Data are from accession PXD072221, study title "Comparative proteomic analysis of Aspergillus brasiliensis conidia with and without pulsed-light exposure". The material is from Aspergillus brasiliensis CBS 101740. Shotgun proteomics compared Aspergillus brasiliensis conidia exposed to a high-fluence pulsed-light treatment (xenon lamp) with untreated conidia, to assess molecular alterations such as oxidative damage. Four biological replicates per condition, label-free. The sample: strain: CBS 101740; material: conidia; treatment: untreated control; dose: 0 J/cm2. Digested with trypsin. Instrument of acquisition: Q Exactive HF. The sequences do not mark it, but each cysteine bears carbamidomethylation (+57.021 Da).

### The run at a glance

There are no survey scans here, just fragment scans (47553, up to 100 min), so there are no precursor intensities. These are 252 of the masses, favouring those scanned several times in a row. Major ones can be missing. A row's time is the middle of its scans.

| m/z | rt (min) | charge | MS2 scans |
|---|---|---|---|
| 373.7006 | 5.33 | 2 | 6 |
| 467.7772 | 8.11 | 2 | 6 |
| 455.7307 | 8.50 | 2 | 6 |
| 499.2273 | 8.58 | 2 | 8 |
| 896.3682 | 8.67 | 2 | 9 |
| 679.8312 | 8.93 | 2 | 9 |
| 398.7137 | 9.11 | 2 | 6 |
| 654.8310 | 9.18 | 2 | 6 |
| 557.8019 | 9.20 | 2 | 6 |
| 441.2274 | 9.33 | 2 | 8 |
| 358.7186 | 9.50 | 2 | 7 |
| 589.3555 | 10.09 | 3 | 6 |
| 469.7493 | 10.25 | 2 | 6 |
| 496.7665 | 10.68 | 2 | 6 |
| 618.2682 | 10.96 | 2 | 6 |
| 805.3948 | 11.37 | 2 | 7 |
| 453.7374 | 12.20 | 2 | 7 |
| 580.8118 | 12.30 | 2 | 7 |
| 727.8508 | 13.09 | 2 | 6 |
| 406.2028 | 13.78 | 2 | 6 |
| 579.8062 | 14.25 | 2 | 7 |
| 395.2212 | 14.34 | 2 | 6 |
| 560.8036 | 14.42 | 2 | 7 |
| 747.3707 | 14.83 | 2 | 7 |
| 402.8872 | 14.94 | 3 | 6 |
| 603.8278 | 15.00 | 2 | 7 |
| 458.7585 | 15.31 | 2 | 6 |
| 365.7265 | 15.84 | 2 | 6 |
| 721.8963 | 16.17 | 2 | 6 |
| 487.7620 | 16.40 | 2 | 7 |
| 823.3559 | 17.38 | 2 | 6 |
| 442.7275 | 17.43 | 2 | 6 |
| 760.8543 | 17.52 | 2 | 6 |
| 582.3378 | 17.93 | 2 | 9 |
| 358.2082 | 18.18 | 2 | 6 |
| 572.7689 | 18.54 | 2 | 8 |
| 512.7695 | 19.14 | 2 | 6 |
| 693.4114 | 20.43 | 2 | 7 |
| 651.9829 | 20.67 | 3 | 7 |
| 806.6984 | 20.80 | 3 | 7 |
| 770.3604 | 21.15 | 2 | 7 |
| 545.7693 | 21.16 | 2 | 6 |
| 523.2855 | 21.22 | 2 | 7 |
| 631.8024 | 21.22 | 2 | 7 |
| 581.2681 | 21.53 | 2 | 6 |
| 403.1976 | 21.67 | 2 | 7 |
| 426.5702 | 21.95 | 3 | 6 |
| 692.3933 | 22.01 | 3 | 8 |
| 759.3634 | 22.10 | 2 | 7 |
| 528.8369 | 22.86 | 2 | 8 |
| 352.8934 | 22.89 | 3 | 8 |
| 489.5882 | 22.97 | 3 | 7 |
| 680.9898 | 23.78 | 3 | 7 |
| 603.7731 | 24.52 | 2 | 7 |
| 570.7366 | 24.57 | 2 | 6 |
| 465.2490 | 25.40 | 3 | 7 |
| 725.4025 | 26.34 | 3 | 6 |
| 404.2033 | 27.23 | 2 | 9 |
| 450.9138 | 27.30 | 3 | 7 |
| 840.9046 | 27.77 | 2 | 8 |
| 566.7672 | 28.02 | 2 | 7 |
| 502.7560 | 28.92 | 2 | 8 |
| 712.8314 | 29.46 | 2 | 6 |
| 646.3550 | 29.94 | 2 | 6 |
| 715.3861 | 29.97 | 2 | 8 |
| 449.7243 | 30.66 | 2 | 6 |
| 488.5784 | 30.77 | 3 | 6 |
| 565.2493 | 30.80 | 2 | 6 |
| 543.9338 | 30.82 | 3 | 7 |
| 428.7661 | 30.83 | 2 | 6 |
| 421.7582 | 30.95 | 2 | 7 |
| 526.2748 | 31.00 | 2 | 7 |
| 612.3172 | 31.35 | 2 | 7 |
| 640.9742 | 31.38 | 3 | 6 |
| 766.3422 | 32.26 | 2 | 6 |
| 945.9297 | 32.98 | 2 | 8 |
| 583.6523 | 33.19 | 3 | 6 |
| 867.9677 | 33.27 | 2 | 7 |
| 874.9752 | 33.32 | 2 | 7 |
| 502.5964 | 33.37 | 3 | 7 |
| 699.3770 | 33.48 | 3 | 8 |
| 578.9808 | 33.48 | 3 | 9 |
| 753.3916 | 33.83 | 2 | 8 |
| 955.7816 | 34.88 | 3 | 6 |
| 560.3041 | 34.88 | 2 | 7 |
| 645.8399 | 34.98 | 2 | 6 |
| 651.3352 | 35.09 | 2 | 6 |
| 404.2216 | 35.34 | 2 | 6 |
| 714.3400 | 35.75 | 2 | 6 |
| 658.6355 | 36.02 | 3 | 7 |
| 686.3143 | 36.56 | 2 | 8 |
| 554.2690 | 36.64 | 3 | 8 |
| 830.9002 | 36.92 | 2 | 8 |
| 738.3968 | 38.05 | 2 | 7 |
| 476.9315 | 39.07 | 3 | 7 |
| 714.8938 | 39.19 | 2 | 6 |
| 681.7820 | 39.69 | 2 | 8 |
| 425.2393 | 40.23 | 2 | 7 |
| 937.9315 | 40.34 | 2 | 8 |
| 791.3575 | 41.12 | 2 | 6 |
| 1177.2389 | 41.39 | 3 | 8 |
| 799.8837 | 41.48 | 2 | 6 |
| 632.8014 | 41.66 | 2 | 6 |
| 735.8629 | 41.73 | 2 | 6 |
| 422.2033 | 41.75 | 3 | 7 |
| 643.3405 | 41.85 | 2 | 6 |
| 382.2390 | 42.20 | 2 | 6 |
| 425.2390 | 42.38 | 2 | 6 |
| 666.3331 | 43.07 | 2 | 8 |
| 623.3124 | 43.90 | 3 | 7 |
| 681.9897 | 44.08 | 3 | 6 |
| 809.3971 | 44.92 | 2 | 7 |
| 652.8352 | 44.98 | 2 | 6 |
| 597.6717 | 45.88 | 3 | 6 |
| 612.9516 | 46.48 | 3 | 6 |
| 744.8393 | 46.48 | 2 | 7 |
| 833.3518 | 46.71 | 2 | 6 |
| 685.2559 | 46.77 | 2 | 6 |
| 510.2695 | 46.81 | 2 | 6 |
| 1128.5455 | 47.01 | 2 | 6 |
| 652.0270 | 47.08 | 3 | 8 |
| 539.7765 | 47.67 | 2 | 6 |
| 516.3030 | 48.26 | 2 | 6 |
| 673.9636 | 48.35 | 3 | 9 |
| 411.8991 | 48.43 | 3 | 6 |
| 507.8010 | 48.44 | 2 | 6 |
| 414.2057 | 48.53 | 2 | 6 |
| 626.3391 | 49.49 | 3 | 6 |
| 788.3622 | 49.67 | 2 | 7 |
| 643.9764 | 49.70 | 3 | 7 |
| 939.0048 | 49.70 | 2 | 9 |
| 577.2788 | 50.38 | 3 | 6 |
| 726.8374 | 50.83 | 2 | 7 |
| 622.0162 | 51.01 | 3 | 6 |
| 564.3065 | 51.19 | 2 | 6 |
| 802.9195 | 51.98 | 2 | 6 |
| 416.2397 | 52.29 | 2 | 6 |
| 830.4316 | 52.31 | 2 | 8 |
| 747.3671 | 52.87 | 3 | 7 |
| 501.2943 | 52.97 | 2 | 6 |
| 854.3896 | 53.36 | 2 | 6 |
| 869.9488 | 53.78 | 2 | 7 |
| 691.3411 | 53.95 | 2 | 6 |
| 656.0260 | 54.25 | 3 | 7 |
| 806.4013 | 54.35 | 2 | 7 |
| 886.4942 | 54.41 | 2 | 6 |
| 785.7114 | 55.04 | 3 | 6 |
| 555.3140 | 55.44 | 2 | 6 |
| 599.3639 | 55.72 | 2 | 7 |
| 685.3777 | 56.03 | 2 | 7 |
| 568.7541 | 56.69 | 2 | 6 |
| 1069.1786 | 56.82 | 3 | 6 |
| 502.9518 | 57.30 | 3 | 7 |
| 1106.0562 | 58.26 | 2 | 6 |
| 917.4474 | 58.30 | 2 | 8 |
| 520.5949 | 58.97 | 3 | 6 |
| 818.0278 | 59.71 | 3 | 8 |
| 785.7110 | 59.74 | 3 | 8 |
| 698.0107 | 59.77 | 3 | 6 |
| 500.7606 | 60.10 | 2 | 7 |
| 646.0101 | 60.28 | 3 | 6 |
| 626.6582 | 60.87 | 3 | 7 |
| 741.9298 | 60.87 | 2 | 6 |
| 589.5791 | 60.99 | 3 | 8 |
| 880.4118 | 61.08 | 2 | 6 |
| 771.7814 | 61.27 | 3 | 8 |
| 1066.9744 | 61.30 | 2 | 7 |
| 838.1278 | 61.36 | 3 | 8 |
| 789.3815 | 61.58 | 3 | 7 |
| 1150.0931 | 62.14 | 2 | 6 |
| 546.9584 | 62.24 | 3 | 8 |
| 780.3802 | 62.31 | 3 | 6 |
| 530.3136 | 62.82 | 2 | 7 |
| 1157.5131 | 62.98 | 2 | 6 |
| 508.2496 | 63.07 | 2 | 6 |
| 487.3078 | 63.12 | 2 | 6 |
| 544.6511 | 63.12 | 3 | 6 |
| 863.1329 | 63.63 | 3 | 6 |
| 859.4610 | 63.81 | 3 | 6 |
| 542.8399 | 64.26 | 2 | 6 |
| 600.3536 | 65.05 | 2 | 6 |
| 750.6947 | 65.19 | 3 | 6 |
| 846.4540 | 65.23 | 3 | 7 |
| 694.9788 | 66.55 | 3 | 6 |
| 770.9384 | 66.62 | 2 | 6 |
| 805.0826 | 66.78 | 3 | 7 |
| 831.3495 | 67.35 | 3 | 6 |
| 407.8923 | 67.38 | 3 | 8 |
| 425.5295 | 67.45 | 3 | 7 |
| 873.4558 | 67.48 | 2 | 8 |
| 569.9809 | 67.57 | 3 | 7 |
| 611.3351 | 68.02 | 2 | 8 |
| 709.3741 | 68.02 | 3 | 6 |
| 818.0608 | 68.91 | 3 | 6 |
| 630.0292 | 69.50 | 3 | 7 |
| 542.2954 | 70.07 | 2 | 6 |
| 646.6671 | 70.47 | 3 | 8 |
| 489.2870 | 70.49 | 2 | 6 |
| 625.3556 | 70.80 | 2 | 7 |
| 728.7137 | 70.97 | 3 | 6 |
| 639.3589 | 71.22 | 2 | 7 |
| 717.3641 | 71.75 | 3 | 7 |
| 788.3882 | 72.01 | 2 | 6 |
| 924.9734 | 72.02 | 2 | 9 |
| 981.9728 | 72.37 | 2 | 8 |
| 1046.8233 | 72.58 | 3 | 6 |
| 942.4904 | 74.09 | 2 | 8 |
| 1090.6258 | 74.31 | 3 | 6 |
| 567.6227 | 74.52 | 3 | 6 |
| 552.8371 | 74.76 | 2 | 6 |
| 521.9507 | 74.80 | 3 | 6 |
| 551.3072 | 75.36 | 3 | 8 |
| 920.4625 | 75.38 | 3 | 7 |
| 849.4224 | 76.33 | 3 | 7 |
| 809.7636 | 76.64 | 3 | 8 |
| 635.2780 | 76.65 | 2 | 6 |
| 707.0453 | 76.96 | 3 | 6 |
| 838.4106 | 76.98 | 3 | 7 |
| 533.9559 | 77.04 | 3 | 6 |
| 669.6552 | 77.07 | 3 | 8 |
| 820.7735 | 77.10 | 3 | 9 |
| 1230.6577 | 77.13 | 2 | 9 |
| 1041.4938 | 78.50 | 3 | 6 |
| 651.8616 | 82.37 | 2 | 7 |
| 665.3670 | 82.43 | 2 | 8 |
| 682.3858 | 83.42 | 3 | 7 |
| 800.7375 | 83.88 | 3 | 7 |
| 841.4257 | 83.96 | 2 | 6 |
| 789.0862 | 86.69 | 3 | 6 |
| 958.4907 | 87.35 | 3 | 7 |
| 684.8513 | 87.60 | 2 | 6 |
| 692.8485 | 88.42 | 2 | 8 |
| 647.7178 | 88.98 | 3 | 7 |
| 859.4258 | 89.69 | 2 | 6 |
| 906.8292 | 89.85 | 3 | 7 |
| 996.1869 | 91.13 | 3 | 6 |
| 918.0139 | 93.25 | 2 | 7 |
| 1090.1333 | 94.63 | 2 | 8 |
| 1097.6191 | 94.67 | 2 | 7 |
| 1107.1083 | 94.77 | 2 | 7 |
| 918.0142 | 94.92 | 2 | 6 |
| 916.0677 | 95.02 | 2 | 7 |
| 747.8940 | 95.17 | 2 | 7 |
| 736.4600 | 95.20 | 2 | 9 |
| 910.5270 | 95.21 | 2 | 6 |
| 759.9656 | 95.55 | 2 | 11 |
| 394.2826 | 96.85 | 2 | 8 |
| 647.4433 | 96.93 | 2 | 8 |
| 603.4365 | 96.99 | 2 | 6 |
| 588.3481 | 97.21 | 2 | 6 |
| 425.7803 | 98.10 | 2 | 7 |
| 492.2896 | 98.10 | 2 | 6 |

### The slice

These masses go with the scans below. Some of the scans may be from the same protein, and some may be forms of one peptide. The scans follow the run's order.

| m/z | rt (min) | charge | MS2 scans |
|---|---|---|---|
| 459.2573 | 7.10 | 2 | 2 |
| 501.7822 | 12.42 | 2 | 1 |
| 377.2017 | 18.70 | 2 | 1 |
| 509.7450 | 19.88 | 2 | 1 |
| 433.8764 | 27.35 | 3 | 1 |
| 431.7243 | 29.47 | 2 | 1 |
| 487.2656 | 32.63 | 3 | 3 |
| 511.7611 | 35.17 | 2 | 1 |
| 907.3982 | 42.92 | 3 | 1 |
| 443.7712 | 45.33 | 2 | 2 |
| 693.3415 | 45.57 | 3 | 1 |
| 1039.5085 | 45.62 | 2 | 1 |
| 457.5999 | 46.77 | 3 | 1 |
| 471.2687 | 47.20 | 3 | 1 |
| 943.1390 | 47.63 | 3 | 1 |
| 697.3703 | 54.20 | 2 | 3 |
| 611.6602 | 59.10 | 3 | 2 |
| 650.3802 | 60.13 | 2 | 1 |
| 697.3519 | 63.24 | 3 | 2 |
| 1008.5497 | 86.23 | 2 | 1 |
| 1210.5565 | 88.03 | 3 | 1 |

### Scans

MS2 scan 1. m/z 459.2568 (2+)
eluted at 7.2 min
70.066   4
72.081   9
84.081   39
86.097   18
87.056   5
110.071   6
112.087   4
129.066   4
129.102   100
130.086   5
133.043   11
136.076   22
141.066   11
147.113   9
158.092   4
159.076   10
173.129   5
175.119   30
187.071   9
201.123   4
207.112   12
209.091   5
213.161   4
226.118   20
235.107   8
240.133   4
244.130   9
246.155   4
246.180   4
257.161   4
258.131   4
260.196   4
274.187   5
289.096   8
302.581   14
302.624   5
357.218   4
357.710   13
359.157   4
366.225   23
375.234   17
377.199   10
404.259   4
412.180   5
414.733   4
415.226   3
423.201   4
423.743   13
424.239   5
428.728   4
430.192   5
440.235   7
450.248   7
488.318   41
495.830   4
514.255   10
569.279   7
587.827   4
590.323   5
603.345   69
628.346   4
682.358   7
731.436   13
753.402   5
Candidate sequences:
1. ADKDLTVR - 99%
Peak assignments:
* 603.345 = y5
* 488.318 = y4
* 84.081 = Imm-K-17
* 175.119 = y1
* 366.225 = y6(2+)
* 86.097 = Imm-L/I
* 375.234 = y3
* 357.710 = y6-17(2+)
* 731.436 = y6
* 159.076 = a2
* 187.071 = b2
* 244.130 = DK internal
* 72.081 = Imm-V
* 450.248 = precursor-18(2+)
* 430.192 = b4
* 412.180 = b4-18
* 274.187 = y2
* 173.129 = TV-28 internal
* 112.087 = Imm-R-17
* 414.733 = y7-18(2+)
* 359.157 = DKD internal
* 201.123 = TV internal
* 257.161 = y2-17
* 158.092 = y1-17
* 415.226 = y7-17(2+)

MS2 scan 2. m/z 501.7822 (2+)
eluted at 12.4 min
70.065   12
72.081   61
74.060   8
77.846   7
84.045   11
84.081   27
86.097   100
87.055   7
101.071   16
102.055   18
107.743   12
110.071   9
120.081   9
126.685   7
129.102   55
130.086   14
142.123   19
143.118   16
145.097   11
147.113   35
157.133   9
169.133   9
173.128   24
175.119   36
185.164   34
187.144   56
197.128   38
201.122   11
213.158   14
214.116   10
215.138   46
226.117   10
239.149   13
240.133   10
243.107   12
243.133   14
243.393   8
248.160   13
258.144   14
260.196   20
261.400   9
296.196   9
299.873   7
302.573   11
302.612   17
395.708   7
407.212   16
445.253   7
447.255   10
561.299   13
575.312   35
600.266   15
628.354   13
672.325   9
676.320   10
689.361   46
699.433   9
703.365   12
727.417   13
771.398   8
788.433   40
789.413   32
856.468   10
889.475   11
Candidate sequences:
1. LTVNGAAQTK - 99%
Peak assignments:
* 86.097 = Imm-L/I
* 72.081 = Imm-V
* 187.144 = a2
* 129.102 = y1-18
* 215.138 = b2
* 689.361 = y7
* 788.433 = y8
* 197.128 = b2-18
* 575.312 = y6
* 147.113 = y1
* 84.081 = Imm-K-17
* 173.128 = TV-28 internal
* 101.071 = Imm-Q
* 130.086 = y1-17
* 248.160 = y2
* 243.107 = NGA internal
* 84.045 = Imm-Q-17
* 889.475 = y9
* 201.122 = TV internal
* 856.468 = b9
* 447.255 = y4
* 672.325 = y7-17
* 296.196 = b3-18
* 74.060 = Imm-T
* 771.398 = y8-17
* 87.055 = Imm-N

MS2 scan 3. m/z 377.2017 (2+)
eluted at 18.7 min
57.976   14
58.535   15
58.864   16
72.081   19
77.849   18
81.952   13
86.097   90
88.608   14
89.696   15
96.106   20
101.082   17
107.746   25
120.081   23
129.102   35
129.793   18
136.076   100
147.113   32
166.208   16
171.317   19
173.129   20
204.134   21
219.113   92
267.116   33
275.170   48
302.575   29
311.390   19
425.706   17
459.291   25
Candidate sequences:
1. YMAIAGK - 95%
Peak assignments:
* 136.076 = Imm-Y
* 86.097 = Imm-L/I
* 275.170 = y3
* 129.102 = y1-18
* 267.116 = a2
* 147.113 = y1
* 459.291 = y5
* 204.134 = y2

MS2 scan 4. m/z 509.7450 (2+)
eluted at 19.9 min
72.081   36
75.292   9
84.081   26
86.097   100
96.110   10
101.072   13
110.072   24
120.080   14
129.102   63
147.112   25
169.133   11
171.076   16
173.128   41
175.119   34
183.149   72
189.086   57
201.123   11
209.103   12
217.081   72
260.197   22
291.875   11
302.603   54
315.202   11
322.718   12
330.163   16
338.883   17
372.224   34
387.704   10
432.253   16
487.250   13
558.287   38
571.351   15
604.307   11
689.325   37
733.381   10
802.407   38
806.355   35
Candidate sequences:
1. SELMADGPAK - 99%
Peak assignments:
* 86.097 = Imm-L/I
* 217.081 = b2
* 129.102 = y1-18
* 189.086 = a2
* 802.407 = y8
* 558.287 = y6
* 689.325 = y7
* 372.224 = y4
* 84.081 = Imm-K-17
* 147.112 = y1
* 330.163 = b3
* 487.250 = y5
* 201.123 = y2-17
* 315.202 = y3

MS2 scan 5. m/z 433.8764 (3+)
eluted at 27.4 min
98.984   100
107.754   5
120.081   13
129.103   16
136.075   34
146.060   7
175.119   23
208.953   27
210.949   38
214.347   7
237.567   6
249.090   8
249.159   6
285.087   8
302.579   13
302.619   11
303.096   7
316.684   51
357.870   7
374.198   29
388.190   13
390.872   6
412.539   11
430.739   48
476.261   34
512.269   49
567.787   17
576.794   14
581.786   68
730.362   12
Candidate sequences:
1. M(ox)EYLDRPGFR - 99%
Peak assignments:
* 316.684 = y5(2+)
* 512.269 = y8(2+)
* 430.739 = y7(2+)
* 136.075 = Imm-Y
* 476.261 = y4
* 374.198 = y6(2+)
* 175.119 = y1
* 567.787 = y9-18(2+)
* 576.794 = y9(2+)
* 120.081 = Imm-F
* 730.362 = y6-17
* 249.090 = a2

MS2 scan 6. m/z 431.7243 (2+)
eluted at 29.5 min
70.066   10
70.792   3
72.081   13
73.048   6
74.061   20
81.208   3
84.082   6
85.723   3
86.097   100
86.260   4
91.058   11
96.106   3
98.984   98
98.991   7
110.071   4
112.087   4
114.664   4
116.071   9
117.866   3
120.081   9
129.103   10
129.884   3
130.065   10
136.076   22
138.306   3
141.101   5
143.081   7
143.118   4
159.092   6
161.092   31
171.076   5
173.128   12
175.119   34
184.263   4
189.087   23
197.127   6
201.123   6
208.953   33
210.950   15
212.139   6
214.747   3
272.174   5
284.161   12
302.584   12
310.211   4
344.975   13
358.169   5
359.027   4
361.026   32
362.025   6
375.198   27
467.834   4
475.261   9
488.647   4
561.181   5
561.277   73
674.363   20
Candidate sequences:
1. TSIWAER - 95%
Peak assignments:
* 86.097 = Imm-L/I
* 561.277 = y4
* 175.119 = y1
* 161.092 = a2
* 375.198 = y3
* 189.087 = b2
* 74.061 = a1
* 674.363 = y5
* 173.128 = SI-28 internal
* 284.161 = b3-18
* 159.092 = Imm-W
* 201.123 = SI internal
* 171.076 = b2-18
* 358.169 = y3-17
* 112.087 = Imm-R-17

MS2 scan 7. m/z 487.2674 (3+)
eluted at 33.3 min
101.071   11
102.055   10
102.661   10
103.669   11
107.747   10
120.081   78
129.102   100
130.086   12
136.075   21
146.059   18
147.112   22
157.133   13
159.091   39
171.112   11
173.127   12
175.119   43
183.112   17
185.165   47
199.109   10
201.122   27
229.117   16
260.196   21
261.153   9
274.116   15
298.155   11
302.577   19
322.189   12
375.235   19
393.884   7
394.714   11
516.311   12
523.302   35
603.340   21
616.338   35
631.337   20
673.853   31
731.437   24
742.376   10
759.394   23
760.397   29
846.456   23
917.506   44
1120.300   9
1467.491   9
Compared with scan 1, the neutral mass is about 542.28 Da heavier. Recurring here: that scan's y1, y3, y5 and y6.
Candidate sequences:
1. IDWKADKDLTVR - 99%
Peak assignments:
* 917.506 = y8
* 175.119 = y1
* 159.091 = Imm-W
* 616.338 = y10(2+)
* 523.302 = y9(2+)
* 673.853 = y11(2+)
* 201.122 = a2
* 731.437 = y6
* 846.456 = y7
* 603.340 = y5
* 375.235 = y3
* 229.117 = b2

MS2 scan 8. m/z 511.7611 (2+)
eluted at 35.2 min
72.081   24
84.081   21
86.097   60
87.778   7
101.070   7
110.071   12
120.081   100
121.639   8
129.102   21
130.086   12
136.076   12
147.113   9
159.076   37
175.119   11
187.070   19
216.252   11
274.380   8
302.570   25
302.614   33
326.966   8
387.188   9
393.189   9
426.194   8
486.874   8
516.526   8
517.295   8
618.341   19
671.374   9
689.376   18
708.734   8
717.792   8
Candidate sequences:
1. DAFATIQEK - 95%
Peak assignments:
* 120.081 = Imm-F
* 86.097 = Imm-L/I
* 159.076 = a2
* 84.081 = Imm-K-17
* 129.102 = y1-18
* 187.070 = b2
* 618.341 = y5
* 689.376 = y6
* 130.086 = y1-17
* 147.113 = y1
* 671.374 = y6-18
* 387.188 = y3-17
* 517.295 = y4
* 101.070 = Imm-Q

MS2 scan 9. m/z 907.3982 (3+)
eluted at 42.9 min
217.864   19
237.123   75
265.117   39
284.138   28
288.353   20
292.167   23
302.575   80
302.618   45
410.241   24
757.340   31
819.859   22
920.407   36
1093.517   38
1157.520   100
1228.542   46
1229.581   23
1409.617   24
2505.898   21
Candidate sequences:
1. TYYYKEENGYGGDFIYDHAEGTK - 60%
Peak assignments:
* 237.123 = a2
* 1228.542 = y21(2+)
* 265.117 = b2
* 920.407 = y8
* 757.340 = y7
* 1409.617 = y13

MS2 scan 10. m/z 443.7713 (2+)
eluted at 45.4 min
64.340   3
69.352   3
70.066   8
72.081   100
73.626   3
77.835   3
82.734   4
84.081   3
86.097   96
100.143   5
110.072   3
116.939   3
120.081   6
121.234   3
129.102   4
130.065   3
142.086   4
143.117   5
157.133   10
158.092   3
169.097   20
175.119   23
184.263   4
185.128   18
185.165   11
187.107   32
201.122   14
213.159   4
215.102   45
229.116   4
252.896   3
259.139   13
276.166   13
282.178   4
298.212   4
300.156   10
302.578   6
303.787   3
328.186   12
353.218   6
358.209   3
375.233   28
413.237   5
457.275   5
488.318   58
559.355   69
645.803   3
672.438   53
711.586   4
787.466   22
Candidate sequences:
1. VDLALVTR - 99%
Peak assignments:
* 72.081 = Imm-V
* 86.097 = Imm-L/I
* 559.355 = y5
* 488.318 = y4
* 672.438 = y6
* 215.102 = b2
* 187.107 = a2
* 375.233 = y3
* 175.119 = y1
* 787.466 = y7
* 185.128 = LA internal
* 201.122 = VT internal
* 259.139 = y2-17
* 276.166 = y2
* 328.186 = b3
* 185.165 = LV-28 internal
* 300.156 = DLA internal
* 157.133 = LA-28 internal
* 413.237 = DLAL internal
* 229.116 = DL internal
* 213.159 = LV internal
* 298.212 = LAL internal
* 158.092 = y1-17
* 358.209 = y3-17

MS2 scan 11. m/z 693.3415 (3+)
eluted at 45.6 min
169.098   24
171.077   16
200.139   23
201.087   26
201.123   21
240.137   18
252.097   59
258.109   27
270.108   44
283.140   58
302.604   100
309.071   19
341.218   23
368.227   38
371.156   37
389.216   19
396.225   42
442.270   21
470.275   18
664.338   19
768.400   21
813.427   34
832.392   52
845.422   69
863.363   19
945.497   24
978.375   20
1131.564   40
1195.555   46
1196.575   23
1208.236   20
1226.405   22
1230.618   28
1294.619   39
Candidate sequences:
1. (ac)-ASSTPANIVSDSELM(ox)KNQK - 90%
Peak assignments:
* 845.422 = y15(2+)
* 283.140 = PAN internal
* 1195.555 = y10
* 270.108 = b3-18
* 1131.564 = y10-64
* 1294.619 = y11
* 371.156 = b4-18
* 813.427 = y15-64(2+)
* 1230.618 = y11-64
* 201.087 = b2
* 389.216 = y3
* 664.338 = y5

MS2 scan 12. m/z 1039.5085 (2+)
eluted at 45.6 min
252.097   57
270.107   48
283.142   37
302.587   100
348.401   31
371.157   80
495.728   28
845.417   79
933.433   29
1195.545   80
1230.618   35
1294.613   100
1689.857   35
Candidate sequences:
1. (ac)-ASSTPANIVSDSELM(ox)KNQK - 60%
Peak assignments:
* 1294.613 = y11
* 1195.545 = y10
* 371.157 = b4-18
* 845.417 = b16(2+)
* 270.107 = b3-18
* 283.142 = PAN internal
* 1689.857 = y15

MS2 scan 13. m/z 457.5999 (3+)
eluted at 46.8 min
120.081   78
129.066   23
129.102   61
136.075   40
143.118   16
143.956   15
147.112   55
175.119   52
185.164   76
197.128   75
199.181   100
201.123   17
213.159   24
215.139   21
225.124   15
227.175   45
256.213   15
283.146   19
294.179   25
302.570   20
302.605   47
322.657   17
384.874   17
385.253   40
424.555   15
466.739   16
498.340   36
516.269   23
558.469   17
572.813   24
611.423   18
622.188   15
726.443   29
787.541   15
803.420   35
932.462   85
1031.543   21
Candidate sequences:
1. LLLVEEELREK - 99%
Peak assignments:
* 199.181 = a2
* 932.462 = y7
* 129.102 = y1-18
* 147.112 = y1
* 227.175 = b2
* 803.420 = y6
* 572.813 = y9(2+)
* 516.269 = y8(2+)
* 1031.543 = y8
* 466.739 = y7(2+)

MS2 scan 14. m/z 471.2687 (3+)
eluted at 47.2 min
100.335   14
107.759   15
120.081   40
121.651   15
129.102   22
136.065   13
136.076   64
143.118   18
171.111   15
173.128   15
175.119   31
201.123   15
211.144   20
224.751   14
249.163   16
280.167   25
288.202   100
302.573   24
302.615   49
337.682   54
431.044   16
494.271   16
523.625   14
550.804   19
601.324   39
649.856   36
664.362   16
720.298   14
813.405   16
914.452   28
Candidate sequences:
1. IPTLVVDDRDLR - 99%
Peak assignments:
* 288.202 = y2
* 337.682 = y5(2+)
* 601.324 = y10(2+)
* 649.856 = y11(2+)
* 175.119 = y1
* 280.167 = y4(2+)
* 211.144 = b2
* 550.804 = y9(2+)
* 494.271 = y8(2+)

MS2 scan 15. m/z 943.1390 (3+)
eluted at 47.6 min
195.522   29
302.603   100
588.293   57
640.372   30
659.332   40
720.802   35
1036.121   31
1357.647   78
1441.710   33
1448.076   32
Candidate sequences:
1. LKTDNTPITDDAALPSSNEAIAPSDAAK picked at isotope +1 - 55%
Peak assignments:
* 1357.647 = y14
* 588.293 = y6
* 659.332 = y7

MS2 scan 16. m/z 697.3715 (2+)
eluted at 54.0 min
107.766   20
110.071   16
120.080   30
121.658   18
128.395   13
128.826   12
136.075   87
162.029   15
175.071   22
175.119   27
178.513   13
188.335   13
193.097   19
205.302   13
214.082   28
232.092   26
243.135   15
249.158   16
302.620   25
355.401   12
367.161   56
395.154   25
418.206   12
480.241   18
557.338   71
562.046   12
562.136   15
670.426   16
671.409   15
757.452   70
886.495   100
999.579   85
Candidate sequences:
1. SSGYIESLPVSVR - 99%
Peak assignments:
* 886.495 = y8
* 136.075 = Imm-Y
* 999.579 = y9
* 557.338 = y5
* 757.452 = y7
* 367.161 = a4
* 214.082 = b3-18
* 175.119 = y1
* 232.092 = b3
* 395.154 = b4
* 175.071 = b2
* 670.426 = y6
* 243.135 = IE internal

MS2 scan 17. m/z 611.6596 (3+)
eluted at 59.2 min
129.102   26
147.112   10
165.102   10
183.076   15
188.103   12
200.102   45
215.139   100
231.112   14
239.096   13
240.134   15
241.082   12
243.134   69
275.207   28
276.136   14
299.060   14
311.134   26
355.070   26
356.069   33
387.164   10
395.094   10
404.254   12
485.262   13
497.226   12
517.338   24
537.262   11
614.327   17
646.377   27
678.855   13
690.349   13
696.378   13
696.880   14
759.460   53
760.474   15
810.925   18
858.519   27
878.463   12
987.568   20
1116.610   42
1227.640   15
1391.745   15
Candidate sequences:
1. LEAQFQEEVLELEKK - 99%
Peak assignments:
* 215.139 = a2
* 243.134 = b2
* 759.460 = y6
* 200.102 = AQ internal
* 1116.610 = y9
* 275.207 = y2
* 858.519 = y7
* 646.377 = y5
* 129.102 = y1-18
* 517.338 = y4
* 987.568 = y8
* 614.327 = y10-17(2+)
* 1227.640 = y10-17
* 1391.745 = y11
* 696.880 = y11(2+) 13C
* 276.136 = QF internal
* 696.378 = y11(2+)
* 485.262 = LELE internal
* 404.254 = y3
* 147.112 = y1

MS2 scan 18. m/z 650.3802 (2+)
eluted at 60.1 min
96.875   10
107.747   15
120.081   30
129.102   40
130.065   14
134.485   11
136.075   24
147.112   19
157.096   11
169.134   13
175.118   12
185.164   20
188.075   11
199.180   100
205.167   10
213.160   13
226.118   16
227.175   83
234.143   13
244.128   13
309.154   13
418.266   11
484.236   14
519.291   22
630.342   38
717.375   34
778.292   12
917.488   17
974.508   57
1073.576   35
Candidate sequences:
1. LLVGSLSPDALSK - 99%
Peak assignments:
* 199.180 = a2
* 227.175 = b2
* 974.508 = y10
* 129.102 = y1-18
* 630.342 = y6
* 1073.576 = y11
* 717.375 = y7
* 185.164 = LV-28 internal
* 147.112 = y1
* 917.488 = y9
* 226.118 = VGS-18 internal
* 484.236 = PDALS internal
* 234.143 = y2
* 244.128 = VGS internal
* 213.160 = LV internal
* 418.266 = y4
* 157.096 = VG internal

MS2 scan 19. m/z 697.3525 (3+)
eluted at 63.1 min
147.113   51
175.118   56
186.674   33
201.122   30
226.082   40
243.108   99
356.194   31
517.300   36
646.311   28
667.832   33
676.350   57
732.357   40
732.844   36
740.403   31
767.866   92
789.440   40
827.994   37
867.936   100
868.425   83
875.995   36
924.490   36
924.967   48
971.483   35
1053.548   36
Candidate sequences:
1. NQISLAEMITERDEEALK - 90%
Peak assignments:
* 867.936 = y15(2+)
* 243.108 = b2
* 767.866 = y13(2+)
* 147.113 = y1
* 732.357 = y12(2+)
* 226.082 = b2-17
* 924.490 = y16(2+)
* 971.483 = y8-18
* 667.832 = y11(2+)
* 356.194 = b3
* 201.122 = IS internal

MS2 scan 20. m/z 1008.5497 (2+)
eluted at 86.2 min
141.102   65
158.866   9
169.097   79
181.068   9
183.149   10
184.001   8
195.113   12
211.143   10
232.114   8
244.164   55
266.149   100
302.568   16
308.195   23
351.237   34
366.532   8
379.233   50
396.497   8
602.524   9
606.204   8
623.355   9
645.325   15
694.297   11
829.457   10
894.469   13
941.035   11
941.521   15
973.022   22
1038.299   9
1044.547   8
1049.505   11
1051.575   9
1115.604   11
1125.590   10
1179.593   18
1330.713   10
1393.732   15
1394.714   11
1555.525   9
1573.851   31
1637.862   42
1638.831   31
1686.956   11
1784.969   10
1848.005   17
Candidate sequences:
1. APPLPFTIADVYLM(ox)NIPK - 90%
Peak assignments:
* 266.149 = b3
* 169.097 = b2
* 141.102 = a2
* 244.164 = y2
* 379.233 = b4
* 1637.862 = y14
* 351.237 = a4
* 1573.851 = y14-64
* 308.195 = PPL internal
* 973.022 = y17(2+)
* 1179.593 = y10
* 1848.005 = y16
* 645.325 = PFTIAD internal
* 1393.732 = y12
* 894.469 = y7
* 195.113 = PP internal
* 1115.604 = y10-64
* 211.143 = PL internal
* 183.149 = PL-28 internal
* 623.355 = b6

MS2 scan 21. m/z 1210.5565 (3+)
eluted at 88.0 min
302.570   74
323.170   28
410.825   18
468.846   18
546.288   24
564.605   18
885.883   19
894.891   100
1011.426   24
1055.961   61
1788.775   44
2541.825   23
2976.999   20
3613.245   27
Candidate sequences:
1. ITVPTESFFN(deam)FFSPPQPPTDDDDTVATDIEER picked at isotope +1 - 40%
2. ITVPTESFFNFFSPPQPPTDDDDTVATDIEER picked at isotope +2 - 15%
Either deamidation, or the instrument picked a heavier isotope.
Peak assignments under the best match:
* 894.891 = y16(2+)
* 1055.961 = y19(2+)
* 1788.775 = y16
* 323.170 = PPQ internal
* 546.288 = y4
* 885.883 = y16-18(2+)

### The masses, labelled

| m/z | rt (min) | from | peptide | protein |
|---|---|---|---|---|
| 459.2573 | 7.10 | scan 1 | ADKDLTVR | Nucleosome assembly protein (A0A1L9UAT6) |
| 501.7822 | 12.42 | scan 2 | LTVNGAAQTK | Uncharacterized protein (A0A1L9U1N3) |
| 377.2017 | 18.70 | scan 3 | YMAIAGK | Uncharacterized protein (A0A1L9U1N3) |
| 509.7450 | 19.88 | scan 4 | SELMADGPAK | Uncharacterized protein (A0A1L9U1N3) |
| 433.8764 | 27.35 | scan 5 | M(ox)EYLDRPGFR | Nucleosome assembly protein (A0A1L9UAT6) |
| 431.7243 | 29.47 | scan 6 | TSIWAER | Uncharacterized protein (A0A1L9U1N3) |
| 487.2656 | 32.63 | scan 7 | IDWKADKDLTVR | Nucleosome assembly protein (A0A1L9UAT6) |
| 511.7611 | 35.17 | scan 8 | DAFATIQEK | Uncharacterized protein (A0A1L9U1N3) |
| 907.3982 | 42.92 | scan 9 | TYYYKEENGYGGDFIYDHAEGTK (uncertain) | Nucleosome assembly protein (A0A1L9UAT6), if the peptide is right |
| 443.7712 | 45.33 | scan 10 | VDLALVTR | Uncharacterized protein (A0A1L9U1N3) |
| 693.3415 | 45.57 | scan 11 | (ac)-ASSTPANIVSDSELM(ox)KNQK | Uncharacterized protein (A0A1L9U1N3) |
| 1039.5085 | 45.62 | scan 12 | (ac)-ASSTPANIVSDSELM(ox)KNQK (uncertain) | Uncharacterized protein (A0A1L9U1N3), if the peptide is right |
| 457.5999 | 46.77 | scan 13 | LLLVEEELREK | Very long-chain fatty acid transport protein (A0A1L9UMP3) |
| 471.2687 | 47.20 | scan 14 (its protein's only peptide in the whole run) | IPTLVVDDRDLR | TRUD domain-containing protein (A0A1L9USK5) (rests on one peptide) |
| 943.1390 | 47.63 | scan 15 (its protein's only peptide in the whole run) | LKTDNTPITDDAALPSSNEAIAPSDAAK picked at isotope +1 (uncertain) | TRUD domain-containing protein (A0A1L9USK5), if the peptide is right (rests on one peptide) |
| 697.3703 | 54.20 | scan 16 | SSGYIESLPVSVR | Nucleosome assembly protein (A0A1L9UAT6) |
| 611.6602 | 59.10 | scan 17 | LEAQFQEEVLELEKK | Nucleosome assembly protein (A0A1L9UAT6) |
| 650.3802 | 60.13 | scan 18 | LLVGSLSPDALSK | Transcription factor BYE1 (A0A1L9V226) |
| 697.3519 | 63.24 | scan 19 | NQISLAEMITERDEEALK | Nucleosome assembly protein (A0A1L9UAT6) |
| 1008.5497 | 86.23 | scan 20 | APPLPFTIADVYLM(ox)NIPK | Uncharacterized protein (A0A1L9U1N3) |
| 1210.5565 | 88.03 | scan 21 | ITVPTESFFN(deam)FFSPPQPPTDDDDTVATDIEER picked at isotope +1 (only a guess) | Nucleosome assembly protein (A0A1L9UAT6), if the peptide is right |

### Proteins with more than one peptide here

- Scans 1, 5, 7, 16, 17 and 19: 6 peptides of Nucleosome assembly protein (ASPBRDRAFT_659363, A0A1L9UAT6). These scans cover residues 78-90, 106-120, 188-205, 212-221 and 263-274 of its 402 residues. Scans 9 and 21 may belong here too.
- Scans 2, 3, 4, 6, 8, 10, 11 and 20: 8 peptides of Uncharacterized protein (ASPBRDRAFT_201675, A0A1L9U1N3). These scans cover residues 2-20, 100-107, 145-162, 402-408, 571-590, 715-723 and 947-953 of its 1143 residues. Scan 12 may belong here too.